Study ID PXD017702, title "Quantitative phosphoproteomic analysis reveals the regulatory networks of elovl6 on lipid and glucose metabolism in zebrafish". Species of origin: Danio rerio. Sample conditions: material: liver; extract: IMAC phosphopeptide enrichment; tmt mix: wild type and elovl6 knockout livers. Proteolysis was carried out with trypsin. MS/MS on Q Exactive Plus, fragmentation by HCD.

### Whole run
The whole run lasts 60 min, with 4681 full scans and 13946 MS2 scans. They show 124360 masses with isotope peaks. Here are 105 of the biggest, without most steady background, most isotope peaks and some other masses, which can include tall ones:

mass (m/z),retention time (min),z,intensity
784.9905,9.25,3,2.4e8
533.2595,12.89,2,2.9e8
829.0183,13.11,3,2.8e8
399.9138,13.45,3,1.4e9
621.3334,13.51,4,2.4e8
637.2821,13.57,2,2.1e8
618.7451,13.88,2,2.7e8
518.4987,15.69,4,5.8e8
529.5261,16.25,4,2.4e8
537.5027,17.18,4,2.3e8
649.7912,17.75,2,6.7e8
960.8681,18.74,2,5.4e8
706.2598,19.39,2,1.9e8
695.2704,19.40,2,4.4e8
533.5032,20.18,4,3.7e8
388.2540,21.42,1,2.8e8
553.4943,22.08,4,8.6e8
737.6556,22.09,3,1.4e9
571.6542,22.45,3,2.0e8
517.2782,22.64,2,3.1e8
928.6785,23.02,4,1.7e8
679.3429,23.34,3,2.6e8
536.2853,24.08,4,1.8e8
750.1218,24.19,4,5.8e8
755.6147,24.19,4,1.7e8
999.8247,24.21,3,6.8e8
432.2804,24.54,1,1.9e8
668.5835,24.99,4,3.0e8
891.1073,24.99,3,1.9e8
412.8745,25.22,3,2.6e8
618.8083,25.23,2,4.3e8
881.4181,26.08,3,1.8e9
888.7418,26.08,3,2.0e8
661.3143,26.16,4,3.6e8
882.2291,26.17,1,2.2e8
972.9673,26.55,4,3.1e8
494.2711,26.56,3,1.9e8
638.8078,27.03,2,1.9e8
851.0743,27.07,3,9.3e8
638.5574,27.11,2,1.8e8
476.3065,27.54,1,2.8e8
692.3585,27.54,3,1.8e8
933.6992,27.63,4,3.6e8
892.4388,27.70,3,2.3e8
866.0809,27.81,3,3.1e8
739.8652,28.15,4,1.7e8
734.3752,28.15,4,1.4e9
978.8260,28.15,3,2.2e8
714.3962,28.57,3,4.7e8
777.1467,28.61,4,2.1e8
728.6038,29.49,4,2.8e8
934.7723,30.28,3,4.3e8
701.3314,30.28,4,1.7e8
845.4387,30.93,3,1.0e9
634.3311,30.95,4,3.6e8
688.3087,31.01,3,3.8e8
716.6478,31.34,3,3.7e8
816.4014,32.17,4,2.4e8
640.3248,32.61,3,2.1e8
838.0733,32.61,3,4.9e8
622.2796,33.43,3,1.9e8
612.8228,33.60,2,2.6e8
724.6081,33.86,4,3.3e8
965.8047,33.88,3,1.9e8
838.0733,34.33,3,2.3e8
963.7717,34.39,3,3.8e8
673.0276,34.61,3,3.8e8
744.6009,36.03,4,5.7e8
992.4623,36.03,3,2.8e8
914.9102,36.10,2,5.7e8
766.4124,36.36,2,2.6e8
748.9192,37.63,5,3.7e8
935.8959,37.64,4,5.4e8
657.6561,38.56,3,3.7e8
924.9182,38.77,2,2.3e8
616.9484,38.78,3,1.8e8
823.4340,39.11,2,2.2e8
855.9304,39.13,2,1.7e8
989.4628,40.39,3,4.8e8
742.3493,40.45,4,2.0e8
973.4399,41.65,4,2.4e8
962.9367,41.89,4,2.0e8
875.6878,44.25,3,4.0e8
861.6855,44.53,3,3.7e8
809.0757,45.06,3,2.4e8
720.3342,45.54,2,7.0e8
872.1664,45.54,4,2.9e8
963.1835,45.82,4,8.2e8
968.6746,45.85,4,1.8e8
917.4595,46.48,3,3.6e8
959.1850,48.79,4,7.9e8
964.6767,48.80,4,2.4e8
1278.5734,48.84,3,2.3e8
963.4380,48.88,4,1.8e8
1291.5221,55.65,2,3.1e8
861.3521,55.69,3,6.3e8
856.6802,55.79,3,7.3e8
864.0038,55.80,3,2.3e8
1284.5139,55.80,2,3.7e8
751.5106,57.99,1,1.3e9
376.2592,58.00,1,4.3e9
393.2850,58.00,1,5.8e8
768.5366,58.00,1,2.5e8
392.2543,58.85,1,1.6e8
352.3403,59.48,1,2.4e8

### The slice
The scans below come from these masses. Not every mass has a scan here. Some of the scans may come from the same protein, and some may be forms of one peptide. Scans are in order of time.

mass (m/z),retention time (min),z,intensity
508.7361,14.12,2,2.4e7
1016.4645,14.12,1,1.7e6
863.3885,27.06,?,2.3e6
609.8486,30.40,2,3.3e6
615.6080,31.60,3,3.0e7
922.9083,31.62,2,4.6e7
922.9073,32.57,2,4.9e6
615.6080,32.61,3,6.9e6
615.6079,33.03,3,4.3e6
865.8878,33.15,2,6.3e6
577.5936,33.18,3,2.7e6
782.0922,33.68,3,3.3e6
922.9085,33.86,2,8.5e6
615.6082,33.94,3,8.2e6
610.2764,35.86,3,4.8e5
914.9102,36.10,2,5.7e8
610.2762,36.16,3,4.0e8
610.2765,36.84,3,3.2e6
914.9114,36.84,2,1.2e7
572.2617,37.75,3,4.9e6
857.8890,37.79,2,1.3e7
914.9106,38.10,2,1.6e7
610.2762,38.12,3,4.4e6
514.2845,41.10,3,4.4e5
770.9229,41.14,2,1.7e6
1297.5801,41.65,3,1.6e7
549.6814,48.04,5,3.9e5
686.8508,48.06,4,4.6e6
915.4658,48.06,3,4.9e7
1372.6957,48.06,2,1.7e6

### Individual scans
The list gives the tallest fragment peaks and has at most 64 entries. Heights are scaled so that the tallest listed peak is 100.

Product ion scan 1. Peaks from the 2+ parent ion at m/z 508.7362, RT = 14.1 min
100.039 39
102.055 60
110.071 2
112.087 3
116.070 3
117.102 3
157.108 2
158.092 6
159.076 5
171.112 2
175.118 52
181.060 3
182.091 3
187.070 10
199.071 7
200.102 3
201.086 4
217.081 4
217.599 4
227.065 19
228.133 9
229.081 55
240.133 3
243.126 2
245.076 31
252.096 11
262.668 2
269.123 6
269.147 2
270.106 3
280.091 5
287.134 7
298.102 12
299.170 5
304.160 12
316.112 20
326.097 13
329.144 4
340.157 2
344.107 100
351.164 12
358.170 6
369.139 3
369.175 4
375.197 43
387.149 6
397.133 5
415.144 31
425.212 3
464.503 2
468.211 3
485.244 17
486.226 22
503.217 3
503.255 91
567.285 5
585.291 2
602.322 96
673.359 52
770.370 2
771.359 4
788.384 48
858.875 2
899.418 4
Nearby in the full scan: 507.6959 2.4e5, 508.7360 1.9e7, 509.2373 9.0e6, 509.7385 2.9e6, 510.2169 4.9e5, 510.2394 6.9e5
What each peak is: 175.118 y1+ +R; 304.160 y2+ +E; 375.197 y3+ +A; 503.255 y4+ +Q; 602.322 y5+ +V; 673.359 y6+ +A; 788.384 y7+ +D; 100.039 b1+ +(ac)-G; 229.081 b2+ +E; 344.107 b3+ +D; 415.144 b4+ +A; 157.108 y1-H2O+; 158.092 y1-NH3+; 287.134 y2-NH3+; 358.170 y3-NH3+; 485.244 y4-H2O+; 486.226 y4-NH3+; 243.126 y4-H2O++; 585.291 y5-NH3+; 770.370 y7-H2O+; 771.359 y7-NH3+; 899.418 y8-H2O+; 326.097 b3-H2O+; 397.133 b4-H2O+; 201.086 a2+; 316.112 a3+; 387.149 a4+; 159.076 int DA-CO; 171.112 int AV; 187.070 int DA; 200.102 int QA; 217.081 int ED-CO; 227.065 int ED-H2O; 228.133 int VQ; 245.076 int ED; 299.170 int AVQ; 329.144 int QAE; 102.055 imm(E); 112.087 imm(R-NH3)
Interpretation: (ac)-GEDAVQAER (99%)

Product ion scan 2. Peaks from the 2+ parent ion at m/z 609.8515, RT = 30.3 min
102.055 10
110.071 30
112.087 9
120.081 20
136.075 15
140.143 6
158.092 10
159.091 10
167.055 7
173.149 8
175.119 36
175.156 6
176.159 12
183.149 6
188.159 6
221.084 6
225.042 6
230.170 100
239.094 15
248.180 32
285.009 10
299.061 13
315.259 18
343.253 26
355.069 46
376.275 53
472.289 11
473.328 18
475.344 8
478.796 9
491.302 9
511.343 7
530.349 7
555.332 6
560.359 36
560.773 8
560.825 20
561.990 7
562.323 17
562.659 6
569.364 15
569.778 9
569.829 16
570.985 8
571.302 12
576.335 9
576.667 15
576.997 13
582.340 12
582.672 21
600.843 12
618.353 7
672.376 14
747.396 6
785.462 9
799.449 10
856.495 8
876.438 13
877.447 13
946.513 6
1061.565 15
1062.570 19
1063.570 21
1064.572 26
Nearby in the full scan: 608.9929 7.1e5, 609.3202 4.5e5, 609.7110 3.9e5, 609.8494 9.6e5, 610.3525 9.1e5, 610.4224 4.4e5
What each peak is: 175.119 y1+ +R; 618.353 y6+; 747.396 y7+ +E; 876.438 y8+ +E; 343.253 b1+ +(tmt)-I; 472.289 b2+ +E; 672.376 b4+ +EA; 785.462 b5+ +L; 856.495 b6+ +A; 158.092 y1-NH3+; 315.259 a1+; 600.843 p-H2O++; 102.055 imm(E); 112.087 imm(R-NH3); 230.170 tag ion; 877.447 y8+ M+1
Interpretation: (tmt)-IEEALASTR (99%)

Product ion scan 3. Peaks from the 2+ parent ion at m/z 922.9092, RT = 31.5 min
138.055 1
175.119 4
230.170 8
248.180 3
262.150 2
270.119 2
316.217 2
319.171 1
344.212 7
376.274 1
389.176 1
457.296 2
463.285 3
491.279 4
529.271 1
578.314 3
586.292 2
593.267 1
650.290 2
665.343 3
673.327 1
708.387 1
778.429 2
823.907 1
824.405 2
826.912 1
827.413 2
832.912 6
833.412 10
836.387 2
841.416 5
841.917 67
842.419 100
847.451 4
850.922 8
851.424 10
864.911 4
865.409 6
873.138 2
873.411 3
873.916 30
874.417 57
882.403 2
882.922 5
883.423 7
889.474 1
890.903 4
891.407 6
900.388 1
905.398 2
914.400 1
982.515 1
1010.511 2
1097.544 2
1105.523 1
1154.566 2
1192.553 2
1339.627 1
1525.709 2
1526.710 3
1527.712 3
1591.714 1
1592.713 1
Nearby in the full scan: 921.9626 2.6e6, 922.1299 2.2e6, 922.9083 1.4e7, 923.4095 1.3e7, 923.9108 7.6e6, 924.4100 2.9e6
What each peak is: 175.119 y1+ +R; 262.150 y2+ +S; 593.267 y5+ +PSM(ox); 650.290 y6+ +G; 900.388 y8+ +YS; 344.212 b1+ +(tmt)-N; 491.279 b2+ +F; 578.314 b3+ +S; 665.343 b4+ +S; 778.429 b5+ +L; 529.271 y5-CH4SO+; 586.292 y6-CH4SO+; 673.327 y7-CH4SO+; 836.387 y8-CH4SO+; 847.451 b6-H3PO4+; 1010.511 b7-H3PO4+; 1097.544 b8-H3PO4+; 1154.566 b9-H3PO4+; 316.217 a1+; 463.285 a2+; 873.916 p-H3PO4++; 890.903 p-CH4SO++; 914.400 p-NH3++; 230.170 tag ion; 874.417 p-H3PO4++ M+1; 891.407 p-CH4SO++ M+1
Interpretation: (tmt)-NFSSLS(ph)YSGPSM(ox)SR (98%)

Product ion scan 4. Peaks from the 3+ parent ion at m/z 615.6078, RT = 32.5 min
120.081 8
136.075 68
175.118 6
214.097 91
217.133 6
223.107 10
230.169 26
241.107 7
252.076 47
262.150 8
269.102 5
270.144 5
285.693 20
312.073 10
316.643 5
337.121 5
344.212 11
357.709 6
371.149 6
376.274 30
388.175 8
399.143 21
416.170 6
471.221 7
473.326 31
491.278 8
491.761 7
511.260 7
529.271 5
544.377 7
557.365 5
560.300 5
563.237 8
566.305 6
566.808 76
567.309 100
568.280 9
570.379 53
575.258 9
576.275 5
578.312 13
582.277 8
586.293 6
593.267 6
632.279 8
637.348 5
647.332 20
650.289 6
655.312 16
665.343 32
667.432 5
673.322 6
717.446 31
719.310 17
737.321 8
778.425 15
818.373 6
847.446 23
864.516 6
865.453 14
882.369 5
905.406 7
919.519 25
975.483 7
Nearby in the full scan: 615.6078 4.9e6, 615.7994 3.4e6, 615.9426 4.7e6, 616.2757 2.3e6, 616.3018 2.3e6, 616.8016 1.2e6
Same neutral mass as scan 3, in a different charge state. A modification may sit on another residue here, which would move the fragments between the two sites. Recurring here: that scan's b2+, b3+, b4+, b5+, y1+, y2+, y5+ and y6+.
What each peak is: 175.118 y1+ +R; 262.150 y2+ +S; 593.267 y5+ +PSM(ox); 650.289 y6+ +G; 344.212 b1+ +(tmt)-N; 491.278 b2+ +F; 578.312 b3+ +S; 665.343 b4+ +S; 778.425 b5+ +L; 865.453 b6+ +S; 529.271 y5-CH4SO+; 575.258 y5-H2O+; 586.293 y6-CH4SO+; 632.279 y6-H2O+; 316.643 y6-H2O++; 719.310 y7-H3PO4+; 882.369 y8-H3PO4+; 560.300 b3-H2O+; 647.332 b4-H2O+; 847.446 b6-H2O+; 637.348 a4+; 120.081 imm(F); 136.075 imm(Y); 230.169 tag ion
Interpretation: (tmt)-NFSSLSYS(ph)GPSM(ox)SR (75%); (tmt)-NFSSLSYSGPS(ph)M(ox)SR (10%)

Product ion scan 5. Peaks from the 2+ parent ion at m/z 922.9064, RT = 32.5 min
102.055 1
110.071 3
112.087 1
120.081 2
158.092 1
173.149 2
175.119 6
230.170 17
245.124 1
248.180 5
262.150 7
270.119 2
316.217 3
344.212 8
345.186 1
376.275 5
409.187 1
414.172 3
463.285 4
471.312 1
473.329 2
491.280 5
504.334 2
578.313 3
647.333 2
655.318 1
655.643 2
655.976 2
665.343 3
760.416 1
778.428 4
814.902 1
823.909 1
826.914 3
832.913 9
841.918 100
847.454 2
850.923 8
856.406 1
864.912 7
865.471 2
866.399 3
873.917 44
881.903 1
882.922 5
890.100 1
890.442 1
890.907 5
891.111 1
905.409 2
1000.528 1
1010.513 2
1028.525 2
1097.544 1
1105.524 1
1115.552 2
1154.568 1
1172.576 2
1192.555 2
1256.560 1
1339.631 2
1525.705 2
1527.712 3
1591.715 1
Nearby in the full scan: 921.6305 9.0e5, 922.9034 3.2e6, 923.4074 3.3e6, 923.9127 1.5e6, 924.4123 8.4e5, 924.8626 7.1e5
Same precursor as scan 3. A modification may sit on another residue here, which would move the fragments between the two sites. Recurring here: scan 3's b1+, b2+, b3+, b4+, b5+, y1+ and y2+.
What each peak is: 175.119 y1+ +R; 262.150 y2+ +S; 409.187 y3+ +M(ox); 344.212 b1+ +(tmt)-N; 491.280 b2+ +F; 578.313 b3+ +S; 665.343 b4+ +S; 778.428 b5+ +L; 1028.525 b7+ +SY; 1115.552 b8+ +S; 1172.576 b9+ +G; 158.092 y1-NH3+; 245.124 y2-NH3+; 345.186 y3-CH4SO+; 1256.560 y12-H3PO4+; 647.333 b4-H2O+; 760.416 b5-H2O+; 847.454 b6-H2O+; 1010.513 b7-H2O+; 1097.544 b8-H2O+; 1154.568 b9-H2O+; 316.217 a1+; 463.285 a2+; 1000.528 a7+; 873.917 p-H3PO4++; 890.907 p-CH4SO++; 112.087 imm(R-NH3); 120.081 imm(F); 230.170 tag ion
Interpretation: (tmt)-NFSSLSYSGPS(ph)M(ox)SR (98%)

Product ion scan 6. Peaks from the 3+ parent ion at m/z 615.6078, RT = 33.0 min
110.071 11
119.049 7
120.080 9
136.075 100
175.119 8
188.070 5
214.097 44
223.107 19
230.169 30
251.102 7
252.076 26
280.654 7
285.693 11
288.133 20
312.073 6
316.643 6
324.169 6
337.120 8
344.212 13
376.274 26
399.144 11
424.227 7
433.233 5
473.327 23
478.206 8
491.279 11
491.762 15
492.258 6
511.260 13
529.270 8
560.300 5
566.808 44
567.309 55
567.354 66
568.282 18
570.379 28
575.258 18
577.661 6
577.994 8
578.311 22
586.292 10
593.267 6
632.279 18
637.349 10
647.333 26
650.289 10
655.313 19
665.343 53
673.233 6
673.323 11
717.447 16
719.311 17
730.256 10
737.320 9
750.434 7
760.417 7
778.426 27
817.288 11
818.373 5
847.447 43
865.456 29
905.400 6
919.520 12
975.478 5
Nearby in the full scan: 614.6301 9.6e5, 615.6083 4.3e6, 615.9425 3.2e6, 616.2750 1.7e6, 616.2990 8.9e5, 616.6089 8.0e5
Same neutral mass as scan 3, at another charge, but 2 min later. A modification may sit on another residue here, which would move the fragments between the two sites. Recurring here: that scan's b1+, b2+, b3+, b4+, b5+ and y1+.
What each peak is: 175.119 y1+ +R; 673.233 y5+; 337.120 y5++; 730.256 y6+ +G; 817.288 y7+ +S; 344.212 b1+ +(tmt)-N; 491.279 b2+ +F; 578.311 b3+ +S; 665.343 b4+ +S; 778.426 b5+ +L; 865.456 b6+ +S; 478.206 y4-H3PO4+; 575.258 y5-H3PO4+; 288.133 y5-H3PO4++; 632.279 y6-H3PO4+; 316.643 y6-H3PO4++; 719.311 y7-H3PO4+; 560.300 b3-H2O+; 647.333 b4-H2O+; 760.417 b5-H2O+; 847.447 b6-H2O+; 637.349 a4+; 750.434 a5+; 223.107 int SY-CO; 251.102 int SY; 120.080 imm(F); 136.075 imm(Y); 230.169 tag ion
Interpretation: (tmt)-NFSSLSYSGPSM(ox)S(ph)R (70%); (tmt)-NFSSLSYSGPS(ph)M(ox)SR (30%)

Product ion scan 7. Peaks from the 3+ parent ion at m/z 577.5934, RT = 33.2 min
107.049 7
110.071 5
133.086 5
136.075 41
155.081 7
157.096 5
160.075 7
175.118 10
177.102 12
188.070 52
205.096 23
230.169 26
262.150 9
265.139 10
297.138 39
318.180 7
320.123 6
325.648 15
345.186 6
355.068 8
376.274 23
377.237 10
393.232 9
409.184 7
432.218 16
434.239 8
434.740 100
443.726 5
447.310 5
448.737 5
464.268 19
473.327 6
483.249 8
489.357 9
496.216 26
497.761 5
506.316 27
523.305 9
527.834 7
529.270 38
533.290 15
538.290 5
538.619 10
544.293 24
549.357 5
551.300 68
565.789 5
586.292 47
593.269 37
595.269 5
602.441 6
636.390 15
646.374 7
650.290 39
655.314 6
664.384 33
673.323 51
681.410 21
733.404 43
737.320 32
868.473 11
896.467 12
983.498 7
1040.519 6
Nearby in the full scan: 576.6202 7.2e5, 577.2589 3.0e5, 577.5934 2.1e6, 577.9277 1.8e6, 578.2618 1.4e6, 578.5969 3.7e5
Relative to scan 5, this peptide measures about 114.04 Da lighter. Recurring here: scan 5's y1+, y2+ and y3+. Shifted by that mass: that scan's b2+ to 377.237 (b1+ here), b3+ to 464.268 (b2+ here), b4+ to 551.300 (b3+ here), b5+ to 664.384 (b4+ here).
What each peak is: 175.118 y1+ +R; 262.150 y2+ +S; 409.184 y3+ +M(ox); 205.096 y3++; 496.216 y4+ +S; 593.269 y5+ +P; 297.138 y5++; 650.290 y6+ +G; 325.648 y6++; 737.320 y7+ +S; 377.237 b1+ +(tmt)-F; 464.268 b2+ +S; 551.300 b3+ +S; 664.384 b4+ +L; 345.186 y3-CH4SO+; 432.218 y4-CH4SO+; 529.270 y5-CH4SO+; 265.139 y5-CH4SO++; 586.292 y6-CH4SO+; 673.323 y7-CH4SO+; 533.290 b3-H2O+; 646.374 b4-H2O+; 733.404 b5-H3PO4+; 896.467 b6-H3PO4+; 983.498 b7-H3PO4+; 1040.519 b8-H3PO4+; 523.305 a3+; 636.390 a4+; 155.081 int GP; 136.075 imm(Y); 230.169 tag ion
Interpretation: (tmt)-FSSLS(ph)YSGPSM(ox)SR (99%)

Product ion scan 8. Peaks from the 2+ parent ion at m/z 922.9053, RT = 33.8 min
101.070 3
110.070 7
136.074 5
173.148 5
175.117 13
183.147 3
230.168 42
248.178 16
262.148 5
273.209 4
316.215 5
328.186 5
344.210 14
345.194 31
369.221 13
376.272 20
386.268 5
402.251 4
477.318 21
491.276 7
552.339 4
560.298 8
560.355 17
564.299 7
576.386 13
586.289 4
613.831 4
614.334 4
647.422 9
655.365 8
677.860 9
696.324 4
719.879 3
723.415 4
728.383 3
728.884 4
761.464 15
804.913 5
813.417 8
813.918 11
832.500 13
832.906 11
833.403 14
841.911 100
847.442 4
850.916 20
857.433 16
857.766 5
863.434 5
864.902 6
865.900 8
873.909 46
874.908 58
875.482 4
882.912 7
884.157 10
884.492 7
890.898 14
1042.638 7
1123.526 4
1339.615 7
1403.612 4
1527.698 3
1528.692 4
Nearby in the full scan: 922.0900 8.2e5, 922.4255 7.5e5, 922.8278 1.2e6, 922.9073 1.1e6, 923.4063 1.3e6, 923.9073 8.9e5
Same precursor as scan 5. A modification may sit on another residue here, which would move the fragments between the two sites. Shared peaks include scan 5's b1+, b2+, y1+ and y2+.
What each peak is: 175.117 y1+ +R; 262.148 y2+ +S; 344.210 b1+ +(tmt)-N; 491.276 b2+ +F; 1403.612 y13-H3PO4+; 560.298 b3-H3PO4+; 847.442 b6-H3PO4+; 316.215 a1+; 873.909 p-H3PO4++; 136.074 imm(Y); 230.168 tag ion
Interpretation: (tmt)-NFS(ph)SLSYSGPSM(ox)SR (50%); (tmt)-NFSS(ph)LSYSGPSM(ox)SR (20%); (tmt)-NFSSLS(ph)YSGPSM(ox)SR (10%)

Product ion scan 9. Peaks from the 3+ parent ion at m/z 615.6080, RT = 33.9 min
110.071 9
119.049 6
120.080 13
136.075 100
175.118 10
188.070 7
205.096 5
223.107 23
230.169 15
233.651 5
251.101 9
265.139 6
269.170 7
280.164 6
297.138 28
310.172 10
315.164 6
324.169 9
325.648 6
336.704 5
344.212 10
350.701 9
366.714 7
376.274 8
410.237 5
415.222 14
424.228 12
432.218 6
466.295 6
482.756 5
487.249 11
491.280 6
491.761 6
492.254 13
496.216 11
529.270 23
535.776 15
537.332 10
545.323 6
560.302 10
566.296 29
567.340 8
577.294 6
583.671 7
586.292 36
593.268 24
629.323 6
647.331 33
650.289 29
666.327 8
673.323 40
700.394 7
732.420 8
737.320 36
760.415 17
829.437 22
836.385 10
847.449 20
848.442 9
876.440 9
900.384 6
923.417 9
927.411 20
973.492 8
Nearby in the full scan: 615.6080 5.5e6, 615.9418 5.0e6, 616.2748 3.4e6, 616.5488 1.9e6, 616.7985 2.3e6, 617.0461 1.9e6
The same neutral mass as scan 3, in a different charge state, but 2 min later. A modification may sit on another residue here, which would move the fragments between the two sites. Recurring here: scan 3's b1+, b2+, y1+, y5+, y6+ and y8+.
What each peak is: 175.118 y1+ +R; 205.096 y3++ +M(ox)S; 496.216 y4+ +S; 593.268 y5+ +P; 297.138 y5++; 650.289 y6+ +G; 325.648 y6++; 737.320 y7+ +S; 900.384 y8+ +Y; 344.212 b1+ +(tmt)-N; 491.280 b2+ +F; 432.218 y4-CH4SO+; 529.270 y5-CH4SO+; 265.139 y5-CH4SO++; 586.292 y6-CH4SO+; 673.323 y7-CH4SO+; 836.385 y8-CH4SO+; 923.417 y9-CH4SO+; 560.302 b3-H3PO4+; 647.331 b4-H3PO4+; 760.415 b5-H3PO4+; 847.449 b6-H3PO4+; 927.411 b6-H2O+; 223.107 int SY-CO; 251.101 int SY; 120.080 imm(F); 136.075 imm(Y); 230.169 tag ion
Interpretation: (tmt)-NFS(ph)SLSYSGPSM(ox)SR (70%); (tmt)-NFSS(ph)LSYSGPSM(ox)SR (25%)

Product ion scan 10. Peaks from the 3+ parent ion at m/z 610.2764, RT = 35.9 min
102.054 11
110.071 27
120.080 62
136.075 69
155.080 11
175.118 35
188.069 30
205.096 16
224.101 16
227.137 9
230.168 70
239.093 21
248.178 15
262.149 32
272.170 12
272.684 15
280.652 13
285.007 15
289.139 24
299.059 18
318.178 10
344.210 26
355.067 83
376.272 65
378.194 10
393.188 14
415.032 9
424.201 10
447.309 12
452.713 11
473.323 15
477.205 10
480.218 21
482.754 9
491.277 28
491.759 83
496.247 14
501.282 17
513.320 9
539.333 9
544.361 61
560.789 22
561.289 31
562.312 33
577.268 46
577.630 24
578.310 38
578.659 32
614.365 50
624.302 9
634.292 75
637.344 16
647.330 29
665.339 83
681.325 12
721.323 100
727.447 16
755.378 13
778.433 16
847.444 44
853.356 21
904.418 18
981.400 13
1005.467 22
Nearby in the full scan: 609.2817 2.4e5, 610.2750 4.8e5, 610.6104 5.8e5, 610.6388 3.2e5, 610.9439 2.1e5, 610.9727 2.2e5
Compared with scan 5, this peptide measures about 15.99 Da lighter. The peaks in common include that scan's b1+, b2+, b3+, b4+, y1+ and y2+. Moved by the same mass: that scan's y3+ to 393.188.
What each peak is: 175.118 y1+ +R; 262.149 y2+ +S; 393.188 y3+ +M; 480.218 y4+ +S; 577.268 y5+ +P; 289.139 y5++; 634.292 y6+ +G; 721.323 y7+ +S; 344.210 b1+ +(tmt)-N; 491.277 b2+ +F; 578.310 b3+ +S; 665.339 b4+ +S; 477.205 y9-H3PO4++; 647.330 b4-H2O+; 847.444 b6-H3PO4+; 637.344 a4+; 155.080 int GP; 120.080 imm(F); 136.075 imm(Y); 230.168 tag ion
Interpretation: (tmt)-NFSSLS(ph)YSGPSMSR (95%)

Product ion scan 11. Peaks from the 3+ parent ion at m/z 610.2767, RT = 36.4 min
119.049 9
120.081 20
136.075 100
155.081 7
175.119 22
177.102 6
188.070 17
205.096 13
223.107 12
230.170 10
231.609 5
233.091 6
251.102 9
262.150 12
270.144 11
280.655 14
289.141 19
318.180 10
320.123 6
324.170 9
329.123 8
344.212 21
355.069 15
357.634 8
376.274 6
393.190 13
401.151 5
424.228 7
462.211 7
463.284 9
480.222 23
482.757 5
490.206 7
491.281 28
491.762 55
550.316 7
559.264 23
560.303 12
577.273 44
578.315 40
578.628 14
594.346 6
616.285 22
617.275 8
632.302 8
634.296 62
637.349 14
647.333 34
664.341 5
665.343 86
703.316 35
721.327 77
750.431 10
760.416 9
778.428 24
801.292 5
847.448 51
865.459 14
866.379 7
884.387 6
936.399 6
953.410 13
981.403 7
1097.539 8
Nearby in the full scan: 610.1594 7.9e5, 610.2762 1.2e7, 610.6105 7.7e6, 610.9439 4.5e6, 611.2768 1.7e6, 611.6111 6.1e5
The same precursor as scan 10. The peaks in common include that scan's y1+, y2+, y3+, y4+, y5+, y5++, y6+ and y7+.
What each peak is: 175.119 y1+ +R; 262.150 y2+ +S; 393.190 y3+ +M; 480.222 y4+ +S; 577.273 y5+ +P; 289.141 y5++; 634.296 y6+ +G; 721.327 y7+ +S; 884.387 y8+ +Y; 344.212 b1+ +(tmt)-N; 491.281 b2+ +F; 578.315 b3+ +S; 665.343 b4+ +S; 778.428 b5+ +L; 462.211 y4-H2O+; 231.609 y4-H2O++; 559.264 y5-H2O+; 616.285 y6-H2O+; 617.275 y6-NH3+; 703.316 y7-H2O+; 866.379 y8-H2O+; 953.410 y9-H3PO4+; 560.303 b3-H2O+; 647.333 b4-H2O+; 760.416 b5-H2O+; 847.448 b6-H3PO4+; 1097.539 b8-H3PO4+; 463.284 a2+; 550.316 a3+; 637.349 a4+; 750.431 a5+; 155.081 int GP; 223.107 int YS-CO; 233.091 int YS-H2O; 251.102 int YS; 120.081 imm(F); 136.075 imm(Y); 230.170 tag ion
Interpretation: (tmt)-NFSSLS(ph)YSGPSMSR (50%); (tmt)-NFSSLSYS(ph)GPSMSR (45%)

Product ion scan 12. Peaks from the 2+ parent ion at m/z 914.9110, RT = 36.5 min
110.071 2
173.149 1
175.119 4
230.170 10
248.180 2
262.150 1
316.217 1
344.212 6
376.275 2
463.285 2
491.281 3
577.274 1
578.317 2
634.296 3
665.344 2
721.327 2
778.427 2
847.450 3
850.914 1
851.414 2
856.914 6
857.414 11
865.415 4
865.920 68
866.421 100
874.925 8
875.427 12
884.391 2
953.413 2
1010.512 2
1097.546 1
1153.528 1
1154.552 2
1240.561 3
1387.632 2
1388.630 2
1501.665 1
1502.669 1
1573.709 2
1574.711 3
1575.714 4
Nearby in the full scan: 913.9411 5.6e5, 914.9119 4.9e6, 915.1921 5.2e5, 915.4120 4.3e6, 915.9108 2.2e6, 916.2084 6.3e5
The same neutral mass as scan 10, at another charge. Shared peaks include that scan's b2+, b3+, b4+, y1+, y2+, y5+, y6+ and y7+.
What each peak is: 175.119 y1+ +R; 262.150 y2+ +S; 577.274 y5+ +PSM; 634.296 y6+ +G; 721.327 y7+ +S; 884.391 y8+ +Y; 344.212 b1+ +(tmt)-N; 491.281 b2+ +F; 578.317 b3+ +S; 665.344 b4+ +S; 778.427 b5+ +L; 953.413 y9-H3PO4+; 1153.528 y11-H3PO4+; 1240.561 y12-H3PO4+; 1387.632 y13-H3PO4+; 847.450 b6-H3PO4+; 1010.512 b7-H3PO4+; 1097.546 b8-H3PO4+; 316.217 a1+; 463.285 a2+; 865.920 p-H3PO4++; 230.170 tag ion; 866.421 p-H3PO4++ M+1; 1388.630 y13-H3PO4+ M+1
Interpretation: (tmt)-NFSSLS(ph)YSGPSMSR (99%)

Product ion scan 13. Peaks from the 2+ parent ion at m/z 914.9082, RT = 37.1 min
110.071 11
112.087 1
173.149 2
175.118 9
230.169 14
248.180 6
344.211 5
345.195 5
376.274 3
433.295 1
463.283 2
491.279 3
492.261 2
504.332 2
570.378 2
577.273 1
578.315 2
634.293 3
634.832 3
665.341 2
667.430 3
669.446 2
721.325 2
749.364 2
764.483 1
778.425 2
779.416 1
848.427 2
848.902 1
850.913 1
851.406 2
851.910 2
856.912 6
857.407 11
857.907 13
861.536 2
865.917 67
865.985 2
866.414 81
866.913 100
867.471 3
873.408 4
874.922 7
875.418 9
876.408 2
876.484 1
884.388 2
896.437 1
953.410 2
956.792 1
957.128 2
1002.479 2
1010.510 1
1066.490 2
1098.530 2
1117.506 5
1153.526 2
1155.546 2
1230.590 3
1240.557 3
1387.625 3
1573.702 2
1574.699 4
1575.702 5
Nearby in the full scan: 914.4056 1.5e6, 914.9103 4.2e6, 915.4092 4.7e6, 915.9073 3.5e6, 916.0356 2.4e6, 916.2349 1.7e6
The same neutral mass as scan 10, in a different charge state. The peaks in common include scan 10's b1+, b2+, b3+, b4+, y1+, y5+, y6+ and y7+.
What each peak is: 175.118 y1+ +R; 577.273 y5+; 634.293 y6+ +G; 721.325 y7+ +S; 884.388 y8+ +Y; 344.211 b1+ +(tmt)-N; 491.279 b2+ +F; 578.315 b3+ +S; 665.341 b4+ +S; 778.425 b5+ +L; 953.410 y9-H3PO4+; 1066.490 y10-H3PO4+; 1153.526 y11-H3PO4+; 1240.557 y12-H3PO4+; 1387.625 y13-H3PO4+; 1010.510 b7-H3PO4+; 463.283 a2+; 865.917 p-H3PO4++; 112.087 imm(R-NH3); 230.169 tag ion; 866.414 p-H3PO4++ M+1; 866.913 p-H3PO4++ M+2
Interpretation: (tmt)-NFSSLS(ph)YSGPSMSR (99%)

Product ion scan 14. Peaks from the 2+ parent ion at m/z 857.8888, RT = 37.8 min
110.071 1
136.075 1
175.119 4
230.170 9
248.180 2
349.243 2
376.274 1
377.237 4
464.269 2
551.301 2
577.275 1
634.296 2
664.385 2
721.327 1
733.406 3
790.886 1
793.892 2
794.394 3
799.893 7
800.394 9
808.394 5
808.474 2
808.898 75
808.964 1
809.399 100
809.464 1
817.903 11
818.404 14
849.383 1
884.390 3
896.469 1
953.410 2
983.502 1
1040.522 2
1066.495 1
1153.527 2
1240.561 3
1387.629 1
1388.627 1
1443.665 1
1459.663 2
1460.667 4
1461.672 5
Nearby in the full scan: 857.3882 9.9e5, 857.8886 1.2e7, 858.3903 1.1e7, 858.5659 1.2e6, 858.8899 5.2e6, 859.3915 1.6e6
Compared with scan 7, the neutral mass is about 16.00 Da lighter. Recurring here: scan 7's b1+, b2+, b3+, b4+ and y1+. Moved by the same mass: scan 7's y5+ to 577.275, y6+ to 634.296, y7+ to 721.327.
What each peak is: 175.119 y1+ +R; 577.275 y5+; 634.296 y6+ +G; 721.327 y7+ +S; 884.390 y8+ +Y; 377.237 b1+ +(tmt)-F; 464.269 b2+ +S; 551.301 b3+ +S; 664.385 b4+ +L; 953.410 y9-H3PO4+; 1066.495 y10-H3PO4+; 1153.527 y11-H3PO4+; 1240.561 y12-H3PO4+; 733.406 b5-H3PO4+; 896.469 b6-H3PO4+; 983.502 b7-H3PO4+; 1040.522 b8-H3PO4+; 349.243 a1+; 808.898 p-H3PO4++; 136.075 imm(Y); 230.170 tag ion; 809.399 p-H3PO4++ M+1
Interpretation: (tmt)-FSSLS(ph)YSGPSMSR (99%)

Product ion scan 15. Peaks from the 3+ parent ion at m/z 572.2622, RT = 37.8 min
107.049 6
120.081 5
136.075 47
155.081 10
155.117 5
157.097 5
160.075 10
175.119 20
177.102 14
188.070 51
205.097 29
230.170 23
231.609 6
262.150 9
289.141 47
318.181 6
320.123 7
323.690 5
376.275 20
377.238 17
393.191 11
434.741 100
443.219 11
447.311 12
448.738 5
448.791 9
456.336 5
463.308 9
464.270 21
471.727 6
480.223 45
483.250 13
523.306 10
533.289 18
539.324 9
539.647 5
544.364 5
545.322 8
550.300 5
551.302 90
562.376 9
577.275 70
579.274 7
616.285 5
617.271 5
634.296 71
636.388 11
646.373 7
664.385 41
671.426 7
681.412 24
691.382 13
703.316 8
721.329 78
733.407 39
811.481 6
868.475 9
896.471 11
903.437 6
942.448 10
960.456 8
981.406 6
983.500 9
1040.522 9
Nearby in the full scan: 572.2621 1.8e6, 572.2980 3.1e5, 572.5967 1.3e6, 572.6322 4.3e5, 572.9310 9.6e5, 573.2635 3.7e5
The same neutral mass as scan 14, in a different charge state and at about the same time. Recurring here: scan 14's b1+, b2+, b3+, b4+, y1+, y5+, y6+ and y7+.
What each peak is: 175.119 y1+ +R; 262.150 y2+ +S; 393.191 y3+ +M; 480.223 y4+ +S; 577.275 y5+ +P; 289.141 y5++; 634.296 y6+ +G; 721.329 y7+ +S; 377.238 b1+ +(tmt)-F; 464.270 b2+ +S; 551.302 b3+ +S; 664.385 b4+ +L; 231.609 y4-H2O++; 616.285 y6-H2O+; 617.271 y6-NH3+; 703.316 y7-H2O+; 533.289 b3-H2O+; 646.373 b4-H2O+; 733.407 b5-H3PO4+; 896.471 b6-H3PO4+; 983.500 b7-H3PO4+; 1040.522 b8-H3PO4+; 523.306 a3+; 636.388 a4+; 155.081 int GP; 120.081 imm(F); 136.075 imm(Y); 230.170 tag ion
Interpretation: (tmt)-FSSLS(ph)YSGPSMSR (98%)

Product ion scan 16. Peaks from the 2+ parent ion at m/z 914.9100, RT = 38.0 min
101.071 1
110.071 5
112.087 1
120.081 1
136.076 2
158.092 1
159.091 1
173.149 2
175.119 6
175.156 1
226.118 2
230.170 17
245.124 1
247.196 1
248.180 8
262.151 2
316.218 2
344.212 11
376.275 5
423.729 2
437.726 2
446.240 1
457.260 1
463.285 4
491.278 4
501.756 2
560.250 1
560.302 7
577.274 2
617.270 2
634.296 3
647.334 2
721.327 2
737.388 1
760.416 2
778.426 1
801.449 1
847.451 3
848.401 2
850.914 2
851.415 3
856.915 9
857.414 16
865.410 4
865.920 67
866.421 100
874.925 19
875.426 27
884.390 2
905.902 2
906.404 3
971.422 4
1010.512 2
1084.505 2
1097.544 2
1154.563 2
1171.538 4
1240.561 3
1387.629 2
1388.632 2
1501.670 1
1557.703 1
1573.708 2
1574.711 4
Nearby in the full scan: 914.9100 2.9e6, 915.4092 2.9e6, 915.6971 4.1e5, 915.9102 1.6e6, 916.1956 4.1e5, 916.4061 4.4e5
The same neutral mass as scan 10, at another charge, but 2 min later. A modification may sit on another residue here, which would move the fragments between the two sites. Recurring here: that scan's b1+, b2+, y1+, y2+, y5+, y6+ and y7+.
What each peak is: 175.119 y1+ +R; 262.151 y2+ +S; 577.274 y5+ +PSM; 634.296 y6+ +G; 721.327 y7+ +S; 884.390 y8+ +Y; 971.422 y9+ +S; 1084.505 y10+ +L; 1171.538 y11+ +S; 344.212 b1+ +(tmt)-N; 491.278 b2+ +F; 158.092 y1-NH3+; 245.124 y2-NH3+; 560.250 y5-NH3+; 617.270 y6-NH3+; 1240.561 y12-H3PO4+; 1387.629 y13-H3PO4+; 560.302 b3-H3PO4+; 647.334 b4-H3PO4+; 760.416 b5-H3PO4+; 847.451 b6-H3PO4+; 1010.512 b7-H3PO4+; 1097.544 b8-H3PO4+; 1154.563 b9-H3PO4+; 316.218 a1+; 463.285 a2+; 865.920 p-H3PO4++; 905.902 p-H2O++; 112.087 imm(R-NH3); 120.081 imm(F); 136.076 imm(Y); 230.170 tag ion; 866.421 p-H3PO4++ M+1; 906.404 p-H2O++ M+1; 1388.632 y13-H3PO4+ M+1
Interpretation: (tmt)-NFS(ph)SLSYSGPSMSR (98%)

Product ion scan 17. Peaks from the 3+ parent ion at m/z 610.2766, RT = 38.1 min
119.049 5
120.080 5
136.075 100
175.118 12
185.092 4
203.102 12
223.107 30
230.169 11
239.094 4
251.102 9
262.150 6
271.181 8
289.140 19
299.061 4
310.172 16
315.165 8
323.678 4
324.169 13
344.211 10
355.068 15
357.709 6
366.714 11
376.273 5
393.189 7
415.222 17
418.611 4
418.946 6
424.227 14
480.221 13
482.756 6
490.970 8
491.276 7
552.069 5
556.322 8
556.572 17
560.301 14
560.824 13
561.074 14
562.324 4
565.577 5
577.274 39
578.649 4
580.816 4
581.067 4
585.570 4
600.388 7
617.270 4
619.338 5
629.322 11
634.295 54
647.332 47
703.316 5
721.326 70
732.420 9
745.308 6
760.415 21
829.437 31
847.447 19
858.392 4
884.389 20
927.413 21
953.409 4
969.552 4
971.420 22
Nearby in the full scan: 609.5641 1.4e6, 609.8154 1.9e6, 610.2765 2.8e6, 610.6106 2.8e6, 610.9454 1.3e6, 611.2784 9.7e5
The same neutral mass as scan 12, at another charge, but 2 min later. A modification may sit on another residue here, which would move the fragments between the two sites. Shared peaks include that scan's b1+, b2+, y1+, y2+, y5+, y6+, y7+ and y8+.
What each peak is: 175.118 y1+ +R; 262.150 y2+ +S; 393.189 y3+ +M; 480.221 y4+ +S; 577.274 y5+ +P; 289.140 y5++; 634.295 y6+ +G; 721.326 y7+ +S; 884.389 y8+ +Y; 971.420 y9+ +S; 344.211 b1+ +(tmt)-N; 491.276 b2+ +F; 745.308 b4+ +S(ph)S; 858.392 b5+ +L; 617.270 y6-NH3+; 703.316 y7-H2O+; 953.409 y9-H2O+; 560.301 b3-H3PO4+; 647.332 b4-H3PO4+; 760.415 b5-H3PO4+; 847.447 b6-H3PO4+; 927.413 b6-H2O+; 185.092 int PS; 223.107 int SY-CO; 251.102 int SY; 120.080 imm(F); 136.075 imm(Y); 230.169 tag ion
Interpretation: (tmt)-NFS(ph)SLSYSGPSMSR (85%); (tmt)-NFSS(ph)LSYSGPSMSR (10%)

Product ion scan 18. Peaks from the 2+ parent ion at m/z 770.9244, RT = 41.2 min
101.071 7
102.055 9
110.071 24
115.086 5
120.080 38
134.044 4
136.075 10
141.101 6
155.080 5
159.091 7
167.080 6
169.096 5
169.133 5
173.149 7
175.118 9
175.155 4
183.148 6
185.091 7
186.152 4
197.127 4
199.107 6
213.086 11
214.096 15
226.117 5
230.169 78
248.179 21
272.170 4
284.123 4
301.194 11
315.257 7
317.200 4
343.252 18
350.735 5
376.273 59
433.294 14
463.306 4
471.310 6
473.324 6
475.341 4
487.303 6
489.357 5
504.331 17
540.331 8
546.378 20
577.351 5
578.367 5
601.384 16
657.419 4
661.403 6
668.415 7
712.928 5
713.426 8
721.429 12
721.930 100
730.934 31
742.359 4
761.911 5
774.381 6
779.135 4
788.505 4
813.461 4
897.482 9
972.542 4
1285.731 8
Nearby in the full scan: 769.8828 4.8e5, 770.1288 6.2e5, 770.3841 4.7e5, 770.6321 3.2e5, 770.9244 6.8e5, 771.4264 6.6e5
What each peak is: 376.273 y1+ +K(tmt); 475.341 y2+ +V; 546.378 y3+ +A; 661.403 y4+ +D; 343.252 b1+ +(tmt)-L; 471.310 b2+ +Q; 972.542 y7-H3PO4+; 540.331 b3-H3PO4+; 897.482 b6-H3PO4+; 315.257 a1+; 721.930 p-H3PO4++; 761.911 p-H2O++; 101.071 imm(Q); 102.055 imm(E); 230.169 tag ion
Interpretation: (tmt)-LQS(ph)EIDAVK(tmt) (95%)

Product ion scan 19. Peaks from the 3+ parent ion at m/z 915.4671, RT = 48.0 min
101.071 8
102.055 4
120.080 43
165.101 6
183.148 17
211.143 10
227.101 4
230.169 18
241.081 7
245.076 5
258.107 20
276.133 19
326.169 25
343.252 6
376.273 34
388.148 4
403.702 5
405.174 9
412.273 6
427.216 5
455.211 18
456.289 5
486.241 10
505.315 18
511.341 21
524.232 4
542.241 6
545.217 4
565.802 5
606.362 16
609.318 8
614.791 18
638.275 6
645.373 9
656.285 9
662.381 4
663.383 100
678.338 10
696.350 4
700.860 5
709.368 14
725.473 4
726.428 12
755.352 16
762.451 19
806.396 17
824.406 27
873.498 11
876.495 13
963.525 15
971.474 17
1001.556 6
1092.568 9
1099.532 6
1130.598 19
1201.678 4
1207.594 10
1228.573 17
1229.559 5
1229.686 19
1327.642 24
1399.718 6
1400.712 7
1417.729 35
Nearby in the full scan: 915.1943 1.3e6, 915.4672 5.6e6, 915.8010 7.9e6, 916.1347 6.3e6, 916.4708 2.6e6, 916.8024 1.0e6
What each peak is: 376.273 y1+ +K(tmt); 505.315 y2+ +E; 606.362 y3+ +T; 663.383 y4+ +G; 762.451 y5+ +V; 876.495 y6+ +N; 963.525 y7+ +S; 1092.568 y8+ +E; 1207.594 y9+ +D; 1417.729 y11+ +PL; 709.368 y11++; 343.252 b1+ +(tmt)-I; 609.318 b3+ +S(ph)V; 696.350 b4+ +S; 824.406 b5+ +Q; 971.474 b6+ +F; 1099.532 b7+ +Q; 1228.573 b8+ +E; 1327.642 b9+ +V; 645.373 y4-H2O+; 1399.718 y11-H2O+; 1400.712 y11-NH3+; 700.860 y11-NH3++; 412.273 b2-H3PO4+; 511.341 b3-H3PO4+; 678.338 b4-H2O+; 726.428 b5-H3PO4+; 806.396 b5-H2O+; 873.498 b6-H3PO4+; 1001.556 b7-H3PO4+; 1130.598 b8-H3PO4+; 183.148 int PL-CO; 211.143 int PL; 245.076 int DE; 258.107 int QE; 276.133 int QF; 326.169 int EVP; 405.174 int FQE; 455.211 int PLDE; 542.241 int PLDES; 656.285 int PLDESN; 101.071 imm(Q); 102.055 imm(E); 120.080 imm(F); 230.169 tag ion
Interpretation: (tmt)-IS(ph)VSQFQEVPLDESNVGTEK(tmt) (99%)

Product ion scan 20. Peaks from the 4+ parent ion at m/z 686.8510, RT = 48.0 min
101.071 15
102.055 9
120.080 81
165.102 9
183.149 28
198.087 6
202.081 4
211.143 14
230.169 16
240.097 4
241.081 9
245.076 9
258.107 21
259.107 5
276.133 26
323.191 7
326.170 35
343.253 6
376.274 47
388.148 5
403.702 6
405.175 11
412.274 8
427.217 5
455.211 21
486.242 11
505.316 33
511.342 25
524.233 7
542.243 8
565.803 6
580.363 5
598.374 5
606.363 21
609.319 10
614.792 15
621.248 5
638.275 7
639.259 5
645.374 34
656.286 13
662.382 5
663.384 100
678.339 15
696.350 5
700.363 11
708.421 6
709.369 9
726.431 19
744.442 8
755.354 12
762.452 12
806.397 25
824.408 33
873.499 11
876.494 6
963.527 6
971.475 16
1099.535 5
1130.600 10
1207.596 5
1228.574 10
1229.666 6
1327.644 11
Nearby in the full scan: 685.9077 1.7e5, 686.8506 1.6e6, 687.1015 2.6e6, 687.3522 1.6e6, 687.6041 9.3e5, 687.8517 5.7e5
The same neutral mass as scan 19, at another charge and at about the same time. The peaks in common include that scan's y2+, y3+, y4+, y5+, y6+, y7+, y9+ and y11++.
What each peak is: 376.274 y1+ +K(tmt); 505.316 y2+ +E; 606.363 y3+ +T; 663.384 y4+ +G; 762.452 y5+ +V; 876.494 y6+ +N; 963.527 y7+ +S; 1207.596 y9+ +DE; 709.369 y11++ +PL; 343.253 b1+ +(tmt)-I; 609.319 b3+ +S(ph)V; 696.350 b4+ +S; 824.408 b5+ +Q; 971.475 b6+ +F; 1099.535 b7+ +Q; 1228.574 b8+ +E; 1327.644 b9+ +V; 645.374 y4-H2O+; 323.191 y4-H2O++; 744.442 y5-H2O+; 700.363 y11-H2O++; 412.274 b2-H3PO4+; 511.342 b3-H3PO4+; 598.374 b4-H3PO4+; 678.339 b4-H2O+; 726.431 b5-H3PO4+; 806.397 b5-H2O+; 873.499 b6-H3PO4+; 1130.600 b8-H3PO4+; 1229.666 b9-H3PO4+; 183.149 int PL-CO; 202.081 int SN; 211.143 int PL; 240.097 int QE-H2O; 245.076 int DE; 258.107 int QE; 276.133 int QF; 326.170 int EVP; 405.175 int FQE; 455.211 int PLDE; 542.243 int PLDES; 656.286 int PLDESN; 101.071 imm(Q); 102.055 imm(E); 120.080 imm(F); 230.169 tag ion
Interpretation: (tmt)-IS(ph)VSQFQEVPLDESNVGTEK(tmt) (99%)

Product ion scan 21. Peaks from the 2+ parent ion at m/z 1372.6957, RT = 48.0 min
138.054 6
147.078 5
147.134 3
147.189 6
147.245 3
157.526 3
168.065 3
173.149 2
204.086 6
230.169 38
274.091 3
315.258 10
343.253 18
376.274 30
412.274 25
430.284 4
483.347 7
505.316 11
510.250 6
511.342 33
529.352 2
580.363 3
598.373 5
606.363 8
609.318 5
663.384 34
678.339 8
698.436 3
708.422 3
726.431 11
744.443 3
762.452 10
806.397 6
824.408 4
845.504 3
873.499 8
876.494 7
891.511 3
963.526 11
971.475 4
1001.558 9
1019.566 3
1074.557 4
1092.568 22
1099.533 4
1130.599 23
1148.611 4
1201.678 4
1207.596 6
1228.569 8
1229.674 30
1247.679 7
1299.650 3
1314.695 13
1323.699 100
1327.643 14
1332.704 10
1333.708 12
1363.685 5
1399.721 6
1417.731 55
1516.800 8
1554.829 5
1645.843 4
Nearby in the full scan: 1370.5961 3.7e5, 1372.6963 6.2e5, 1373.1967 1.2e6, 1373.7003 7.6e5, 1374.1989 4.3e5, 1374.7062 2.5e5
The same neutral mass as scan 20, in a different charge state and at about the same time. The peaks in common include that scan's y1+, y2+, y3+, y4+, y5+, y6+, y7+ and y9+.
What each peak is: 376.274 y1+ +K(tmt); 505.316 y2+ +E; 606.363 y3+ +T; 663.384 y4+ +G; 762.452 y5+ +V; 876.494 y6+ +N; 963.526 y7+ +S; 1092.568 y8+ +E; 1207.596 y9+ +D; 1417.731 y11+ +PL; 1516.800 y12+ +V; 1645.843 y13+ +E; 343.253 b1+ +(tmt)-I; 510.250 b2+ +S(ph); 609.318 b3+ +V; 824.408 b5+ +SQ; 971.475 b6+ +F; 1099.533 b7+ +Q; 1228.569 b8+ +E; 1327.643 b9+ +V; 744.443 y5-H2O+; 1074.557 y8-H2O+; 1399.721 y11-H2O+; 412.274 b2-H3PO4+; 511.342 b3-H3PO4+; 598.373 b4-H3PO4+; 678.339 b4-H2O+; 726.431 b5-H3PO4+; 806.397 b5-H2O+; 873.499 b6-H3PO4+; 1001.558 b7-H3PO4+; 1130.599 b8-H3PO4+; 1229.674 b9-H3PO4+; 1554.829 b12-H3PO4+; 315.258 a1+; 1299.650 a9+; 1323.699 p-H3PO4++; 1363.685 p-H2O++; 230.169 tag ion
Interpretation: (tmt)-IS(ph)VSQFQEVPLDESNVGTEK(tmt) (99%)

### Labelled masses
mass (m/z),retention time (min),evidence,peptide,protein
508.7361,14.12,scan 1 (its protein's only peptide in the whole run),(ac)-GEDAVQAER,cavin2b (rests on one peptide)
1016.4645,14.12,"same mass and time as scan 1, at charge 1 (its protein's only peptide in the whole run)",(ac)-GEDAVQAER,cavin2b (rests on one peptide)
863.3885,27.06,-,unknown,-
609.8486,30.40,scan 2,(tmt)-IEEALASTR,palm3
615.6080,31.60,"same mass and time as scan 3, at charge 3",(tmt)-NFSSLS(ph)YSGPSM(ox)SR,krt8 (or a close relative)
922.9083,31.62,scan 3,(tmt)-NFSSLS(ph)YSGPSM(ox)SR,krt8 (or a close relative)
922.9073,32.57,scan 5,(tmt)-NFSSLSYSGPS(ph)M(ox)SR,krt8 (or a close relative)
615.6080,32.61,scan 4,(tmt)-NFSSLSYS(ph)GPSM(ox)SR (site uncertain),krt8 (or a close relative)
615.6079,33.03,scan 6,(tmt)-NFSSLSYSGPSM(ox)S(ph)R (site uncertain),krt8 (or a close relative)
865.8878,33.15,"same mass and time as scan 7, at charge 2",(tmt)-FSSLS(ph)YSGPSM(ox)SR,krt8 (or a close relative)
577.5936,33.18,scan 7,(tmt)-FSSLS(ph)YSGPSM(ox)SR,krt8 (or a close relative)
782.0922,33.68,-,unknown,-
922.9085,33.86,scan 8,(tmt)-NFS(ph)SLSYSGPSM(ox)SR (uncertain),"krt8 (or a close relative), if the peptide is right"
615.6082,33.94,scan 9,(tmt)-NFS(ph)SLSYSGPSM(ox)SR (site uncertain),krt8 (or a close relative)
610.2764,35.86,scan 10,(tmt)-NFSSLS(ph)YSGPSMSR,krt8 (or a close relative)
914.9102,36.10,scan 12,(tmt)-NFSSLS(ph)YSGPSMSR,krt8 (or a close relative)
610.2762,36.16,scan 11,(tmt)-NFSSLS(ph)YSGPSMSR (site uncertain),krt8 (or a close relative)
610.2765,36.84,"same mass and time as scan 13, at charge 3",(tmt)-NFSSLS(ph)YSGPSMSR,krt8 (or a close relative)
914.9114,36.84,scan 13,(tmt)-NFSSLS(ph)YSGPSMSR,krt8 (or a close relative)
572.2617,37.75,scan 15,(tmt)-FSSLS(ph)YSGPSMSR,krt8 (or a close relative)
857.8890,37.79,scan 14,(tmt)-FSSLS(ph)YSGPSMSR,krt8 (or a close relative)
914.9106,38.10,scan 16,(tmt)-NFS(ph)SLSYSGPSMSR,krt8 (or a close relative)
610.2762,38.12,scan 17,(tmt)-NFS(ph)SLSYSGPSMSR (site uncertain),krt8 (or a close relative)
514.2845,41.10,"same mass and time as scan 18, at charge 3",(tmt)-LQS(ph)EIDAVK(tmt),krt8 (or a close relative)
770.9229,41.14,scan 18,(tmt)-LQS(ph)EIDAVK(tmt),krt8 (or a close relative)
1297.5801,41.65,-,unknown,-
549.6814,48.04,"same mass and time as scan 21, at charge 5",(tmt)-IS(ph)VSQFQEVPLDESNVGTEK(tmt),palm3
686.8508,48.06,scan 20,(tmt)-IS(ph)VSQFQEVPLDESNVGTEK(tmt),palm3
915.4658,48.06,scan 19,(tmt)-IS(ph)VSQFQEVPLDESNVGTEK(tmt),palm3
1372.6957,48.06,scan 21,(tmt)-IS(ph)VSQFQEVPLDESNVGTEK(tmt),palm3

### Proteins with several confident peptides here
- Scans 2, 19, 20 and 21: 2 peptides of Paralemmin-3 (palm3, A1A5V2). These scans cover residues 361-389 of its 431 residues.
- Scans 3, 4, 5, 6, 7, 9, 10, 11, 12, 13, 14, 15, 16, 17 and 18: 3 peptides of Keratin, type II cytoskeletal 8 (krt8, Q6NWF6). These scans cover residues 23-36 and 341-349 of its 520 residues. Scan 8 may belong here too.